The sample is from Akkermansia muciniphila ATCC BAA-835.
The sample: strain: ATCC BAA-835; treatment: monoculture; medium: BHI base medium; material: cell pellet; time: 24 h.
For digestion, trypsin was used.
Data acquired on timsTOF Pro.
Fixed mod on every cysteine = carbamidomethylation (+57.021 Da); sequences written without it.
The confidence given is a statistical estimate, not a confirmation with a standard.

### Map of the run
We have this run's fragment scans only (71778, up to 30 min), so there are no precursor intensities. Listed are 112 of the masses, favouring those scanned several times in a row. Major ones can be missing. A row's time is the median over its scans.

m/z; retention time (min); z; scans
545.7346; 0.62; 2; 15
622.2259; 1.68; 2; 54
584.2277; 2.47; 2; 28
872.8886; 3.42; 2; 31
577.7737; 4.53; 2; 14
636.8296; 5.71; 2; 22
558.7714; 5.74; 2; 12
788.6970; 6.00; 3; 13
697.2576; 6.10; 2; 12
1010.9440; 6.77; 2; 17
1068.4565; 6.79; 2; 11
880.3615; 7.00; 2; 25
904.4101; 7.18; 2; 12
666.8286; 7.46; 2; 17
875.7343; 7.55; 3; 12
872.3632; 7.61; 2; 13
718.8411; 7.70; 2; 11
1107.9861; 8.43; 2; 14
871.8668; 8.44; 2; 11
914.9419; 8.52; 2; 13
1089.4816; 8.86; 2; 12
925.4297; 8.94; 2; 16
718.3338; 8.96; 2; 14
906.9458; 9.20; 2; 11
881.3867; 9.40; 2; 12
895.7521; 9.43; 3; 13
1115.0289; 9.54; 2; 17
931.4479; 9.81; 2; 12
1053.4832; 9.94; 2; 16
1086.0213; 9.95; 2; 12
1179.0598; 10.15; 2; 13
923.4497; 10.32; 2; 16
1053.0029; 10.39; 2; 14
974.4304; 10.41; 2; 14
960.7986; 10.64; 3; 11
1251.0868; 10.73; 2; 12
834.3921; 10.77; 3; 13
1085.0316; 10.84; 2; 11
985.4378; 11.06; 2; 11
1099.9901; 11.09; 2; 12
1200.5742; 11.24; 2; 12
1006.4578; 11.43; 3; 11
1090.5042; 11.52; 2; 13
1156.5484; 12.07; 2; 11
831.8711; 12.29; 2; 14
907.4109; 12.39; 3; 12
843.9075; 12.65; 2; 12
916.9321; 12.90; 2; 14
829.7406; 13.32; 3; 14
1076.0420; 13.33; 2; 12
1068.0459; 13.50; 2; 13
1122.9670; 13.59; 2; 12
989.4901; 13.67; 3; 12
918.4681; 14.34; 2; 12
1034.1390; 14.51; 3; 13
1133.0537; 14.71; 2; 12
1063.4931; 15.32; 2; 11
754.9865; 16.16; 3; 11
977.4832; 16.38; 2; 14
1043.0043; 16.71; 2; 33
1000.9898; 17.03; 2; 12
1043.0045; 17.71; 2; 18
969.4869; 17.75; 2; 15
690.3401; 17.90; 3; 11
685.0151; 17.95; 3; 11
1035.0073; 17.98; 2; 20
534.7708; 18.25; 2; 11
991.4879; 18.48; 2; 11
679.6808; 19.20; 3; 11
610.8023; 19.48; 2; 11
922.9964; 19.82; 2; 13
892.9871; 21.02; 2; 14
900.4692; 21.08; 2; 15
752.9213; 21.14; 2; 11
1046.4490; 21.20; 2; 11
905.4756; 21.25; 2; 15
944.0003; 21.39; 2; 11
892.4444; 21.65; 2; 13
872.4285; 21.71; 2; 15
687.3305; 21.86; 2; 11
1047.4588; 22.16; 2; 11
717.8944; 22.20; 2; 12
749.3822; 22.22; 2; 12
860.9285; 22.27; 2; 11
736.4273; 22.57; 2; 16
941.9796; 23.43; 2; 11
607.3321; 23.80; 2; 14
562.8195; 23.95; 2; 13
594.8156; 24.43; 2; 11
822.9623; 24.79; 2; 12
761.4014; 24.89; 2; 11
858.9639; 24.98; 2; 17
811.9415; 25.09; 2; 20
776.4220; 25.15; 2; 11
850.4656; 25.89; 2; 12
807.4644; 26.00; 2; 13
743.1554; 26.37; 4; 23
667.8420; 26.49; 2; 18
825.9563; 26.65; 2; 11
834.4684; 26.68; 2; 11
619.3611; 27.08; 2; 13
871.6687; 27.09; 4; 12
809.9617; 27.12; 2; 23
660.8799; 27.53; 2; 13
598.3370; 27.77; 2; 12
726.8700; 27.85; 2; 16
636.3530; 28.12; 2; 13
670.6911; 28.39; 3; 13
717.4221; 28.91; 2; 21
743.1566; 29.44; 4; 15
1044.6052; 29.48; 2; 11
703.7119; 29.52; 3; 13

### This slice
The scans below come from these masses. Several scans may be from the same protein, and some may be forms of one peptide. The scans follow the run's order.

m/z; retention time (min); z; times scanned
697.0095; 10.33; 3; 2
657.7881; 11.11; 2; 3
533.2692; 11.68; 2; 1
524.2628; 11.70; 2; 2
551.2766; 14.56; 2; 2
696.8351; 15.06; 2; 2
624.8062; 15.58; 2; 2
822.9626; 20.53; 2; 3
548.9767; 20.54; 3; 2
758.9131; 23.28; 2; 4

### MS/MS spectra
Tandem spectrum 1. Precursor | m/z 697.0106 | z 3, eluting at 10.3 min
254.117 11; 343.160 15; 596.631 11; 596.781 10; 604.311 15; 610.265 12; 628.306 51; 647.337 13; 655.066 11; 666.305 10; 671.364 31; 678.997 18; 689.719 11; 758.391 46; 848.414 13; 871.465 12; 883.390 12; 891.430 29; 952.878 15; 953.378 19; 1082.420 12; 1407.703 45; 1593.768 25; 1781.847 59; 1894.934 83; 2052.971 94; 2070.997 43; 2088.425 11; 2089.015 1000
ID: GHLSTADNSPTHLSPVYHR (0.99)
Annotated peaks:
ion	m/z
y11++	647.337
y5	671.364
y6	758.391
b9	883.390
y16++	891.430
y12	1407.703
y14	1593.768
y16	1781.847
y17	1894.934
p	2089.015

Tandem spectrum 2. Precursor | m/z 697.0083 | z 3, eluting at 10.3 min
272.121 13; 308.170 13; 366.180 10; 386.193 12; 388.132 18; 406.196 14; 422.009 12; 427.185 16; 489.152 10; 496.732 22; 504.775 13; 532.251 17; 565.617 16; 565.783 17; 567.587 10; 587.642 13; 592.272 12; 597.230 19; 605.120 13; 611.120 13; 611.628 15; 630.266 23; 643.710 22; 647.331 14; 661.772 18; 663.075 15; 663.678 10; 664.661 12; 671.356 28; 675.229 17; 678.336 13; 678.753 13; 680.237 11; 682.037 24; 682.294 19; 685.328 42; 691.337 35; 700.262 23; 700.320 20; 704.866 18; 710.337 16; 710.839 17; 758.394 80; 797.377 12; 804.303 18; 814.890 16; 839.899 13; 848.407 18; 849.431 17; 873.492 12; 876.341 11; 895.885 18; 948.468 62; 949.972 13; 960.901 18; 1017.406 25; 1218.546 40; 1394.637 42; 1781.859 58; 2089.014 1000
Same precursor as scan 1 and at about the same time. Shared peaks include scan 1's y5, y6, y11++ and y16.
ID: GHLSTADNSPTHLSPVYHR (0.90)
Annotated peaks:
ion	m/z
b3	308.170
y8++	504.775
b11-H2O++	532.251
y11++	647.331
y5	671.356
p-NH3+++	691.337
y6	758.394
y14++	797.377
b12	1218.546
y16	1781.859
p	2089.014

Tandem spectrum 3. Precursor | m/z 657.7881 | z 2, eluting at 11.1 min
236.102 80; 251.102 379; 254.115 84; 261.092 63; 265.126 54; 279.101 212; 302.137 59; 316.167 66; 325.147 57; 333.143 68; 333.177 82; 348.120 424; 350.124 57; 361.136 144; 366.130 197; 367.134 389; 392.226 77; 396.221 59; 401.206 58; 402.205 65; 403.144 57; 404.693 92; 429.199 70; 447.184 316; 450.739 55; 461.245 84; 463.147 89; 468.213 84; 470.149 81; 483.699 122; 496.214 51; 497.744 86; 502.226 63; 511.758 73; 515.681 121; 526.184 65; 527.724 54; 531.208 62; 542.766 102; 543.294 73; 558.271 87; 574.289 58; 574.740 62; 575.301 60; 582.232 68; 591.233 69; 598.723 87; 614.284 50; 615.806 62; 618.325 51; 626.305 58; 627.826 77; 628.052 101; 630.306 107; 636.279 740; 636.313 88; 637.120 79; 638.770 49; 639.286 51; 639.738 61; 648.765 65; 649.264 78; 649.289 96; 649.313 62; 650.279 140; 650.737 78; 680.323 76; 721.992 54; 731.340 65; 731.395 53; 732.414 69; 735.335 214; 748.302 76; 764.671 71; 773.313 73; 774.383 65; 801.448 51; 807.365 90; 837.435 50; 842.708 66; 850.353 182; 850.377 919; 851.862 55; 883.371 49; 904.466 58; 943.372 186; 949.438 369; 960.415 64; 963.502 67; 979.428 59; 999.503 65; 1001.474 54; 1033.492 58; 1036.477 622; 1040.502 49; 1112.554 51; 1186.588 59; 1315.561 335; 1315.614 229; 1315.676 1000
ID: DYSVDVSTDGEK (0.90)
Annotated peaks:
ion	m/z
a2	251.102
b2-H2O	261.092
b2	279.101
y3	333.177
b3-H2O	348.120
internal-STDG	361.136
b3	366.130
internal-TDGE	403.144
b4-H2O	447.184
y6	636.279
p-NH3++	649.264
b7-H2O	748.302
y8	850.377
y9	949.438
y10	1036.477

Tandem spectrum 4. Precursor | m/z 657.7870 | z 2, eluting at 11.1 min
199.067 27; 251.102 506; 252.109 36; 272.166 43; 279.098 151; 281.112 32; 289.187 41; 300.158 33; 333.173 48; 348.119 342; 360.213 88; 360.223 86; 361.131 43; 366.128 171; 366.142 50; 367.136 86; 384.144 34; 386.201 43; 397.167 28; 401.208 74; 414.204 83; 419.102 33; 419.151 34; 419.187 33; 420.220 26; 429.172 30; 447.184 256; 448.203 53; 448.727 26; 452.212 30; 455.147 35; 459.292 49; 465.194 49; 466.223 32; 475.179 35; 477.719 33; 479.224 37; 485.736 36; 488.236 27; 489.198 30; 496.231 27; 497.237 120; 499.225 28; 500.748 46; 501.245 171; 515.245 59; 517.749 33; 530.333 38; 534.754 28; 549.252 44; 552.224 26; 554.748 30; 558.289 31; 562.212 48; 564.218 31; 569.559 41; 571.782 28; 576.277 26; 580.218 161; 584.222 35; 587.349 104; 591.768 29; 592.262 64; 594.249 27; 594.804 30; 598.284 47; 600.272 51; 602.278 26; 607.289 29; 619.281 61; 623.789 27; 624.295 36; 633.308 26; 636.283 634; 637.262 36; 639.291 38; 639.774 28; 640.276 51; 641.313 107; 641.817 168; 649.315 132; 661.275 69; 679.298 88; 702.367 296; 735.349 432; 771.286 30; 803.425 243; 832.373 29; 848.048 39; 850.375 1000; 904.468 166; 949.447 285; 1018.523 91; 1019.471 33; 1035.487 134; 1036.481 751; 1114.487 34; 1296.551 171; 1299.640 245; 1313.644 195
The same precursor as scan 3 and at about the same time. Shared peaks include scan 3's b2, b3, y3, y6, y8, y9 and y10.
ID: DYSVDVSTDGEK (0.99)
Annotated peaks:
ion	m/z
a2	251.102
b2	279.098
y3	333.173
b3-H2O	348.119
b3	366.128
b4-H2O	447.184
y4	448.203
b4	465.194
y9-H2O++	466.223
y5	549.252
b5-H2O	562.212
b5	580.218
y11-NH3++	591.768
y11++	600.272
y6	636.283
b6-H2O	661.275
b6	679.298
y7	735.349
y8-H2O	832.373
y8	850.375
y9	949.447
y10-NH3	1019.471
y10	1036.481

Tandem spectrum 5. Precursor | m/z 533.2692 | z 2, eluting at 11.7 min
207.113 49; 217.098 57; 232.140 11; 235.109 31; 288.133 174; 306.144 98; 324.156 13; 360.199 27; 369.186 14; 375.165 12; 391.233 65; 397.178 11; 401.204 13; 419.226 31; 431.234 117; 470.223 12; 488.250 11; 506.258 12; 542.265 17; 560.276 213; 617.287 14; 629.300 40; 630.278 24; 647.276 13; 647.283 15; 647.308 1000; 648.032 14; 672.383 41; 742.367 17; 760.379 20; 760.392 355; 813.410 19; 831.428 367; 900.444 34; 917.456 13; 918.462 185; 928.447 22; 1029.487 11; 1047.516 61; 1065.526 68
ID: FSALSEAQGR (0.99)
Annotated peaks:
ion	m/z
a2	207.113
b2-H2O	217.098
y2	232.140
b2	235.109
b3-H2O	288.133
b3	306.144
y6++	324.156
y3	360.199
a4	391.233
internal-ALSE	401.204
b4	419.226
y4	431.234
b5-H2O	488.250
b5	506.258
y5-H2O	542.265
y5	560.276
b6-H2O	617.287
y6-H2O	629.300
y6-NH3	630.278
y6	647.308
y7	760.392
y8-H2O	813.410
y8	831.428
y9-H2O	900.444
y9	918.462
p	1065.526

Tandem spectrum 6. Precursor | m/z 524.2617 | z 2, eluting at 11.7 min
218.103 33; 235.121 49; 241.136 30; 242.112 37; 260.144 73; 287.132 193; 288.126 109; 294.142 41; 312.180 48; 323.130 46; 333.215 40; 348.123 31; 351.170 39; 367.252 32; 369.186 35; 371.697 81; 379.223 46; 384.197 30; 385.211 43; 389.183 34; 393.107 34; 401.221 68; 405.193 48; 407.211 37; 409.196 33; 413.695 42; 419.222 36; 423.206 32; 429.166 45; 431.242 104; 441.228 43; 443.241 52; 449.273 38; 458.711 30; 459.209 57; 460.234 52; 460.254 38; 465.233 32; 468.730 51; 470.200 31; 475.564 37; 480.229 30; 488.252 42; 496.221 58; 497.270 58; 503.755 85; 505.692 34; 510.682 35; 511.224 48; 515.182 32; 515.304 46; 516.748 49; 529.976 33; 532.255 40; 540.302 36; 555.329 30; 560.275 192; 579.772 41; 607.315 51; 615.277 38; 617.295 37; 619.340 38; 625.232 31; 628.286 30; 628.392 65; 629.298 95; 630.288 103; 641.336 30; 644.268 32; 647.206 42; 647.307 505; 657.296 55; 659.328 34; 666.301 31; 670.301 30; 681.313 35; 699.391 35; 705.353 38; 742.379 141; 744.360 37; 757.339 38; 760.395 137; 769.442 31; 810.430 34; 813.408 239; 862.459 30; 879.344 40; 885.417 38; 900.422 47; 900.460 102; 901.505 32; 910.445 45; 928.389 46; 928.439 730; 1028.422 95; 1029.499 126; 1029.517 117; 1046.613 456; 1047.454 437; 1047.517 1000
ID: unknown

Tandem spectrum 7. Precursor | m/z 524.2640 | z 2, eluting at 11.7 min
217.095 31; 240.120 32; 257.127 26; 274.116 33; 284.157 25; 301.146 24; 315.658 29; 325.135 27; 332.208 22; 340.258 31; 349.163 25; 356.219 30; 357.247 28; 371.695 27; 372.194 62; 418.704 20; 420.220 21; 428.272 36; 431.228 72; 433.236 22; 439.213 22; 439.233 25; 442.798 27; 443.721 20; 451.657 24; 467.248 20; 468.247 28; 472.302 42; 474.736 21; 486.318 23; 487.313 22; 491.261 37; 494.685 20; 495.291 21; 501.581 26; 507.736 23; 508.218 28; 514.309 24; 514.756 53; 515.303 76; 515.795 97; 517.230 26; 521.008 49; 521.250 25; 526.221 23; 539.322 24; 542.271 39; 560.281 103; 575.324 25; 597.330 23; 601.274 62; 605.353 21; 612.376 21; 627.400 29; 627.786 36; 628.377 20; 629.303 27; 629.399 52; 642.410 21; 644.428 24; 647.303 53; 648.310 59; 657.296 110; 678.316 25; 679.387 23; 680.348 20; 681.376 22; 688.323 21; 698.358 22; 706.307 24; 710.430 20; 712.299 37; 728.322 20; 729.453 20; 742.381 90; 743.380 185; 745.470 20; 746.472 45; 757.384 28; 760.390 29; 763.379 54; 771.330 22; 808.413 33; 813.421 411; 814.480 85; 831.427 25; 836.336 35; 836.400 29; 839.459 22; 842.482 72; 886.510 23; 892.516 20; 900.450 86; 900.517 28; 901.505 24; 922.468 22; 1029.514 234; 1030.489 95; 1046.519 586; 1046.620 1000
Relative to scan 5, the neutral mass is about 18.01 Da lighter. The peaks in common include scan 5's y4, y5, y6, y7 and y8. Shifted by that mass: scan 5's b2 to 217.095, y9 to 900.450.
ID: FS[Dehydrated]ALSEAQGR (0.65); FSALS[Dehydrated]EAQGR (0.10)
Same sequence; the site is what is uncertain.
Annotated peaks (best match):
ion	m/z
b2	217.095
y7-H2O++	371.695
y4	431.228
y5-H2O	542.271
y5	560.281
y6-H2O	629.303
y6	647.303
b7	688.323
y7-H2O	742.381
y7	760.390
y8-H2O	813.421
y8	831.427
y9	900.450

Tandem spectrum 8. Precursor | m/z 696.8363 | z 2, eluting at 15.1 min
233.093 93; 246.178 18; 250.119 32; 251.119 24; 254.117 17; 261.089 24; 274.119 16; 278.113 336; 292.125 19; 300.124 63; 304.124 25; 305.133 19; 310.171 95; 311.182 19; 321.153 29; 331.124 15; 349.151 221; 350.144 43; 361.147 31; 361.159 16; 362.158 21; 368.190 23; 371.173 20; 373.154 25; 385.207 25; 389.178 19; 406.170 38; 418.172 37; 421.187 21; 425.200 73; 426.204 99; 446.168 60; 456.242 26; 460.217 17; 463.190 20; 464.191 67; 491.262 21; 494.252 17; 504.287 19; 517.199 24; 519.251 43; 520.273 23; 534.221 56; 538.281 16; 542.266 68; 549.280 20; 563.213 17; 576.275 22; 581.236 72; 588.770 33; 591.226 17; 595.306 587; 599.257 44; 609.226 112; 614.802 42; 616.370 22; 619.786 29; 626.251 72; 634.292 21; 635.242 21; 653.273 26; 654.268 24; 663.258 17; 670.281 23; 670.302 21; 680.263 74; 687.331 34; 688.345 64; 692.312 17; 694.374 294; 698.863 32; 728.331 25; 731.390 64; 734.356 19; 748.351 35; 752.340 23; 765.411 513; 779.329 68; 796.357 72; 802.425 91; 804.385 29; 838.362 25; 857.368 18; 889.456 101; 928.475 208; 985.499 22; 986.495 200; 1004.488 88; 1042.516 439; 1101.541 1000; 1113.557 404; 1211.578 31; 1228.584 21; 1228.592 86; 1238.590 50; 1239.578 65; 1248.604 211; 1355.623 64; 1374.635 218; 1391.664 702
ID: GSFPDSADLQEVK (0.99)
Annotated peaks:
ion	m/z
y2	246.178
b3-H2O	274.119
b3	292.125
b4-H2O	371.173
b4	389.178
y10-H2O++	542.266
b6	591.226
y5	616.370
y6	731.390
y7	802.425
y8	889.456
y9-H2O	986.495
y9	1004.488
y10	1101.541
y11	1248.604
Probably co-isolated: YNAGGYAVGIDYK (2+), giving b2 278.113, b3 349.151, b4 406.170, y3 425.200, b5 463.190, y4 538.281, y5 595.306, b6 626.251, y6 694.374, y7 765.411, b8 796.357, y8 928.475, y9 985.499, y10 1042.516, y11 1113.557

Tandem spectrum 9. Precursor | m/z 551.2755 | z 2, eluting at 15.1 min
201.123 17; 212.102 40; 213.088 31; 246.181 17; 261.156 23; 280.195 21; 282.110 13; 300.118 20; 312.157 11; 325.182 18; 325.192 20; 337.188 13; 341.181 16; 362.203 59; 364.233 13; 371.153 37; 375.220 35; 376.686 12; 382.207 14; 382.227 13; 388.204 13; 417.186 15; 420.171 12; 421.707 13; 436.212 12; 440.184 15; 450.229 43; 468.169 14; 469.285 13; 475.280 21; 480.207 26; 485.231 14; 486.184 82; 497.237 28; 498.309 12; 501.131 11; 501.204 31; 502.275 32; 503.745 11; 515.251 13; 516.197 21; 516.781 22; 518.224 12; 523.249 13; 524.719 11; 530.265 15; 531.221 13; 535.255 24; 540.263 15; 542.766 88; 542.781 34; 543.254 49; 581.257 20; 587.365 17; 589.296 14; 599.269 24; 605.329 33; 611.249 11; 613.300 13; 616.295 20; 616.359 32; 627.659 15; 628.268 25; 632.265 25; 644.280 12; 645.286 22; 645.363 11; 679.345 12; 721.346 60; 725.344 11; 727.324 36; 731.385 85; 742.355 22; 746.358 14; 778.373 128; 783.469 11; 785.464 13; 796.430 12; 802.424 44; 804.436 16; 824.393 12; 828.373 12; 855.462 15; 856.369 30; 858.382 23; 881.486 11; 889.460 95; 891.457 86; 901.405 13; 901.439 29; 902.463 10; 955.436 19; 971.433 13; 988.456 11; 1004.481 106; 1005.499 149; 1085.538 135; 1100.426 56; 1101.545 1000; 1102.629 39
Relative to scan 8, this peptide measures about 291.12 Da lighter. Shared peaks include that scan's y2, y5, y6, y7, y8 and y9.
ID: PDSADLQEVK (0.99)
Annotated peaks:
ion	m/z
b2	213.088
y2	246.181
b3-H2O	282.110
b3	300.118
b4	371.153
y3	375.220
b5-H2O	468.169
b5	486.184
p-NH3++	542.766
b6-H2O	581.257
b6	599.269
y5	616.359
b7	727.324
y6	731.385
y7	802.424
a8	828.373
b8	856.369
y8	889.460
b9	955.436
y9	1004.481
p	1101.545

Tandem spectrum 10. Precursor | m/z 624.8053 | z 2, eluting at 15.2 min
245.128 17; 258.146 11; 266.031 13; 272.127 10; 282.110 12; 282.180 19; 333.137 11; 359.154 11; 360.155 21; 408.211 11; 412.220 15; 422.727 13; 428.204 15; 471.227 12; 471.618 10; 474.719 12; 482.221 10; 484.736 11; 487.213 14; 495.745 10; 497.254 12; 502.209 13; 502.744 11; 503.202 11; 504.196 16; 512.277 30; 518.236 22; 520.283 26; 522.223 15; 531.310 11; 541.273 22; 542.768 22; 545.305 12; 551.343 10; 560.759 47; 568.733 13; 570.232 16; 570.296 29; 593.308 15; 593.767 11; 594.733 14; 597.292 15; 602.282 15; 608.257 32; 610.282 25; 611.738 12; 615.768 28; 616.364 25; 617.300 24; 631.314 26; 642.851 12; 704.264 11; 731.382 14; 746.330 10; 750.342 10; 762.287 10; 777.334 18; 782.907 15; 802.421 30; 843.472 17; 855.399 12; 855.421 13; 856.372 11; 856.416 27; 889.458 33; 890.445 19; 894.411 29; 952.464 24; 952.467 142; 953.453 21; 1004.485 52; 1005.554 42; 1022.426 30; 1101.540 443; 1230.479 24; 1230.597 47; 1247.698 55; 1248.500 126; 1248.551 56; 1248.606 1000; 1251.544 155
Compared with scan 8, the neutral mass is about 144.06 Da lighter. Shared peaks include that scan's y5, y6, y7, y8, y9 and y10.
ID: FPDSADLQEVK (0.99)
Annotated peaks:
ion	m/z
b2	245.128
b3	360.155
y9++	502.744
y10-NH3++	542.768
y5	616.364
y6	731.382
b7	746.330
y7	802.421
b8-H2O	856.372
y8	889.458
y9	1004.485
y10	1101.540
p	1248.606

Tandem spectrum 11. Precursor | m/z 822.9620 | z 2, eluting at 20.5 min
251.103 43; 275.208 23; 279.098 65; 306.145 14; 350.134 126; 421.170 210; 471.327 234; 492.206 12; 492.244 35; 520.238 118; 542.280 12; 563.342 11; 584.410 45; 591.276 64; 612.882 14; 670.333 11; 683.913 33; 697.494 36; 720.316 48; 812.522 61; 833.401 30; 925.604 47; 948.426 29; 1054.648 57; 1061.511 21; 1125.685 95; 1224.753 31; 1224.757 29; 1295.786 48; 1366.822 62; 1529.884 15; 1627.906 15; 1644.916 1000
ID: DYAAVAELDIIPVKK (0.99)
Annotated peaks:
ion	m/z
a2	251.103
y2	275.208
b2	279.098
internal-YAA	306.145
b3	350.134
b4	421.170
y4	471.327
a5	492.244
b5	520.238
y10++	563.342
y5	584.410
b6	591.276
y11++	612.882
y13++	683.913
y6	697.494
b7	720.316
y7	812.522
b8	833.401
y8	925.604
b9	948.426
y9	1054.648
b10	1061.511
y10	1125.685
y11	1224.757
y12	1295.786
y13	1366.822
y14	1529.884
p	1644.916

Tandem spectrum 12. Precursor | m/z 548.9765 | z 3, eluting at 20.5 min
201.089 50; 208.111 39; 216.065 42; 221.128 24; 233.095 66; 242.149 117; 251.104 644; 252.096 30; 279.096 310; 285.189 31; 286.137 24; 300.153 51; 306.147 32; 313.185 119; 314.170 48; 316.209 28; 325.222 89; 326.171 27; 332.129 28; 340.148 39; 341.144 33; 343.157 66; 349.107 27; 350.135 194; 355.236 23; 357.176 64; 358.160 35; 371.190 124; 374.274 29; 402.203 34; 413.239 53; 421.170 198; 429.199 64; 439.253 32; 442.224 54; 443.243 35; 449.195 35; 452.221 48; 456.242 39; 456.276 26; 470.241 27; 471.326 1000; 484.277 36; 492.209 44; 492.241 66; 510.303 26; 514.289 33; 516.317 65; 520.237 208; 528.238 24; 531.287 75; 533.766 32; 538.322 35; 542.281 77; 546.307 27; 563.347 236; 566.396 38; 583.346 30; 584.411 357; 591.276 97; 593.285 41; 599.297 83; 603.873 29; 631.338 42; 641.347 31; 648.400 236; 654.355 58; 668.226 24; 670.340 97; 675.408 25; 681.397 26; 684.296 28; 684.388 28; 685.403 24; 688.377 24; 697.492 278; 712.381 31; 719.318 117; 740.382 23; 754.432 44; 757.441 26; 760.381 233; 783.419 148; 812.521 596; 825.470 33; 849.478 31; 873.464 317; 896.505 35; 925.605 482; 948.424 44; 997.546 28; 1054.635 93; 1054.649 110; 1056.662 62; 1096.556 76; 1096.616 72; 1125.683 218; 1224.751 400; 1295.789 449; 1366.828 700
The same neutral mass as scan 11, at another charge and at about the same time. Recurring here: scan 11's y7, y8, y9, y10, y10++, y11, y12 and y13.
ID: DYAAVAELDIIPVKK (0.99)
Annotated peaks:
ion	m/z
internal-AAV	242.149
a2	251.104
b2	279.096
internal-VAE	300.153
internal-AAVA	313.185
internal-AEL	314.170
internal-PVK	325.222
internal-ELD-H2O	340.148
b3	350.135
internal-ELD	358.160
internal-AVAE	371.190
y3	374.274
internal-VAEL	413.239
b4	421.170
internal-AELD	429.199
internal-DIIP	439.253
y4	471.326
a5	492.241
b5	520.237
y10++	563.347
y5	584.411
b6	591.276
y11-H2O++	603.873
y12++	648.400
y13-NH3++	675.408
y6	697.492
y7	812.521
y8	925.605
b9	948.424
y9	1054.649
y10	1125.683
y11	1224.751
y12	1295.789
y13	1366.828

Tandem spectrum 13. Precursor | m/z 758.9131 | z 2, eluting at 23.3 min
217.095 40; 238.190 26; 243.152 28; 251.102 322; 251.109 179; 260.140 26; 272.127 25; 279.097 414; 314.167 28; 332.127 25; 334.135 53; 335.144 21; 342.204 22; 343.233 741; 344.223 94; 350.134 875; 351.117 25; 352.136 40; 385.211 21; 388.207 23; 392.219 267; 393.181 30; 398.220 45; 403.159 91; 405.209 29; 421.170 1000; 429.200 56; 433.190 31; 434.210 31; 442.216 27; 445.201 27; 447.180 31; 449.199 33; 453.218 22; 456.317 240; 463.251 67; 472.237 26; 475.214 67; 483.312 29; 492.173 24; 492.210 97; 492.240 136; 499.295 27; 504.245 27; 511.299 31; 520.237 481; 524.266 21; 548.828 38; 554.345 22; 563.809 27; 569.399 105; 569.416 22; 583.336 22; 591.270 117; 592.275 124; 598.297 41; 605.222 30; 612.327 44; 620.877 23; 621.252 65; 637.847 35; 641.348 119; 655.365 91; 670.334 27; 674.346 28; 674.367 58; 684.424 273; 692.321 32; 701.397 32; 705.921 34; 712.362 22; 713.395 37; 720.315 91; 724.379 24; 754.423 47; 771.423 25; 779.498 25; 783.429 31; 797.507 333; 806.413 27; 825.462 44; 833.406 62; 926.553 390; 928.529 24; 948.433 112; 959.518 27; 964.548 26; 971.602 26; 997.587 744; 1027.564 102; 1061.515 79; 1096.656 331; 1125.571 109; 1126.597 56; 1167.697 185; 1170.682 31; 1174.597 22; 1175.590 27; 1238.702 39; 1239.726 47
Relative to scan 12, this peptide measures about 128.10 Da lighter. Recurring here: scan 12's b2, b3, b4, b5, b6 and b9. Shifted by that mass: scan 12's y4 to 343.233 (y3 here), y5 to 456.317 (y4 here), y6 to 569.399 (y5 here), y7 to 684.424 (y6 here), y8 to 797.507 (y7 here).
ID: DYAAVAELDIIPVK (0.99)
Annotated peaks:
ion	m/z
a2	251.102
b2	279.097
internal-AEL	314.167
b3-H2O	332.127
y3	343.233
b3	350.134
b4-H2O	403.159
internal-YAAV	405.209
b4	421.170
y4	456.317
a5	492.240
y9++	499.295
b5	520.237
y10++	548.828
y5	569.399
b6	591.270
y6	684.424
a7	692.321
y13++	701.397
b7	720.315
y7-H2O	779.498
y7	797.507
b8	833.406
y8	926.553
b9	948.433
y9	997.587
b10	1061.515
y10	1096.656
y11	1167.697
b11	1174.597
Probably co-isolated: FHLLYPQGVAPLY (2+), giving y3 392.219, b3 398.220, y4 463.251, b4 511.299, b5 674.367, b10 1126.597

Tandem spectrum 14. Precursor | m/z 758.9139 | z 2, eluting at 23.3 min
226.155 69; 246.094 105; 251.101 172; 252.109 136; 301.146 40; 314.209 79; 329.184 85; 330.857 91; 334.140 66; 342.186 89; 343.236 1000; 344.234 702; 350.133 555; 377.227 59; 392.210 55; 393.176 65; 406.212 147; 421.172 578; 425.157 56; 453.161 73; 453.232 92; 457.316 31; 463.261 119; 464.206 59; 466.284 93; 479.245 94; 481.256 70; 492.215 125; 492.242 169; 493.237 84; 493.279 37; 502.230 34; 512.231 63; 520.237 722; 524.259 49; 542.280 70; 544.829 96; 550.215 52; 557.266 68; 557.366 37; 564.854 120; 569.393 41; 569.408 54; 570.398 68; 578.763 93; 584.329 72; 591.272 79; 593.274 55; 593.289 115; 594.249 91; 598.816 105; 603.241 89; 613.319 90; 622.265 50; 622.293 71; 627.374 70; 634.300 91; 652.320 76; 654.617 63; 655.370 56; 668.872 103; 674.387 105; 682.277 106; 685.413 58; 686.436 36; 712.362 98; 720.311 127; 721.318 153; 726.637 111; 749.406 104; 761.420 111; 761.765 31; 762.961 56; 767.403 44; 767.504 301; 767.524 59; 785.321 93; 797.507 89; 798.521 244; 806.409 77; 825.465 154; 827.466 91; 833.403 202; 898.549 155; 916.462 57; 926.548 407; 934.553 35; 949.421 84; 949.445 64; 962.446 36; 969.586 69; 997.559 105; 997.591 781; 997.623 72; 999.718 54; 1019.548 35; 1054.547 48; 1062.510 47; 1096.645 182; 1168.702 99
The same precursor as scan 13 and at about the same time. Shared peaks include that scan's b7, b8, y3, y5, y7, y8, y9 and y10.
ID: DYAAVAELDIIPVK (0.99)
Annotated peaks:
ion	m/z
a2	251.101
y3	343.236
b3	350.133
a4	393.176
b4	421.172
a5	492.242
b5-H2O	502.230
b5	520.237
y5	569.408
b6	591.272
b7	720.311
y7	797.507
b8	833.403
y8	926.548
y9	997.591
y10	1096.645
Probably co-isolated: FGDTEAMPLLVAVR (2+), giving b5 550.215, y7 767.504, y8 898.549, y9 969.586

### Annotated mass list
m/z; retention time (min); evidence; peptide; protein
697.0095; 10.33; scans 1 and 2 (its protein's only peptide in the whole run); GHLSTADNSPTHLSPVYHR; Molybdopterin oxidoreductase, iron-sulfur binding subunit (B2URF4) (rests on one peptide)
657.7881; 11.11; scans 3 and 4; DYSVDVSTDGEK; beta-galactosidase (B2UQC2)
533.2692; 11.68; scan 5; FSALSEAQGR; beta-galactosidase (B2UQC2)
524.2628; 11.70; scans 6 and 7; FS[Dehydrated]ALSEAQGR (uncertain); beta-galactosidase (B2UQC2), if the peptide is right
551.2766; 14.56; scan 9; PDSADLQEVK; beta-galactosidase (B2UQC2)
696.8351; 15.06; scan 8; GSFPDSADLQEVK; beta-galactosidase (B2UQC2)
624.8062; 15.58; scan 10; FPDSADLQEVK; beta-galactosidase (B2UQC2)
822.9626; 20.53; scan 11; DYAAVAELDIIPVKK; beta-galactosidase (B2UQC2)
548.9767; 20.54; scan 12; DYAAVAELDIIPVKK; beta-galactosidase (B2UQC2)
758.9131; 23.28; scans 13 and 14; DYAAVAELDIIPVK; beta-galactosidase (B2UQC2)

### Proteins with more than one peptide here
- Scans 3, 4, 5, 8, 9, 10, 11, 12, 13 and 14: 7 peptides of beta-galactosidase (Amuc_0824, B2UQC2). These scans cover residues 1198-1209, 1216-1228 and 1240-1264 of its 1264 residues. Scan 7 may belong here too.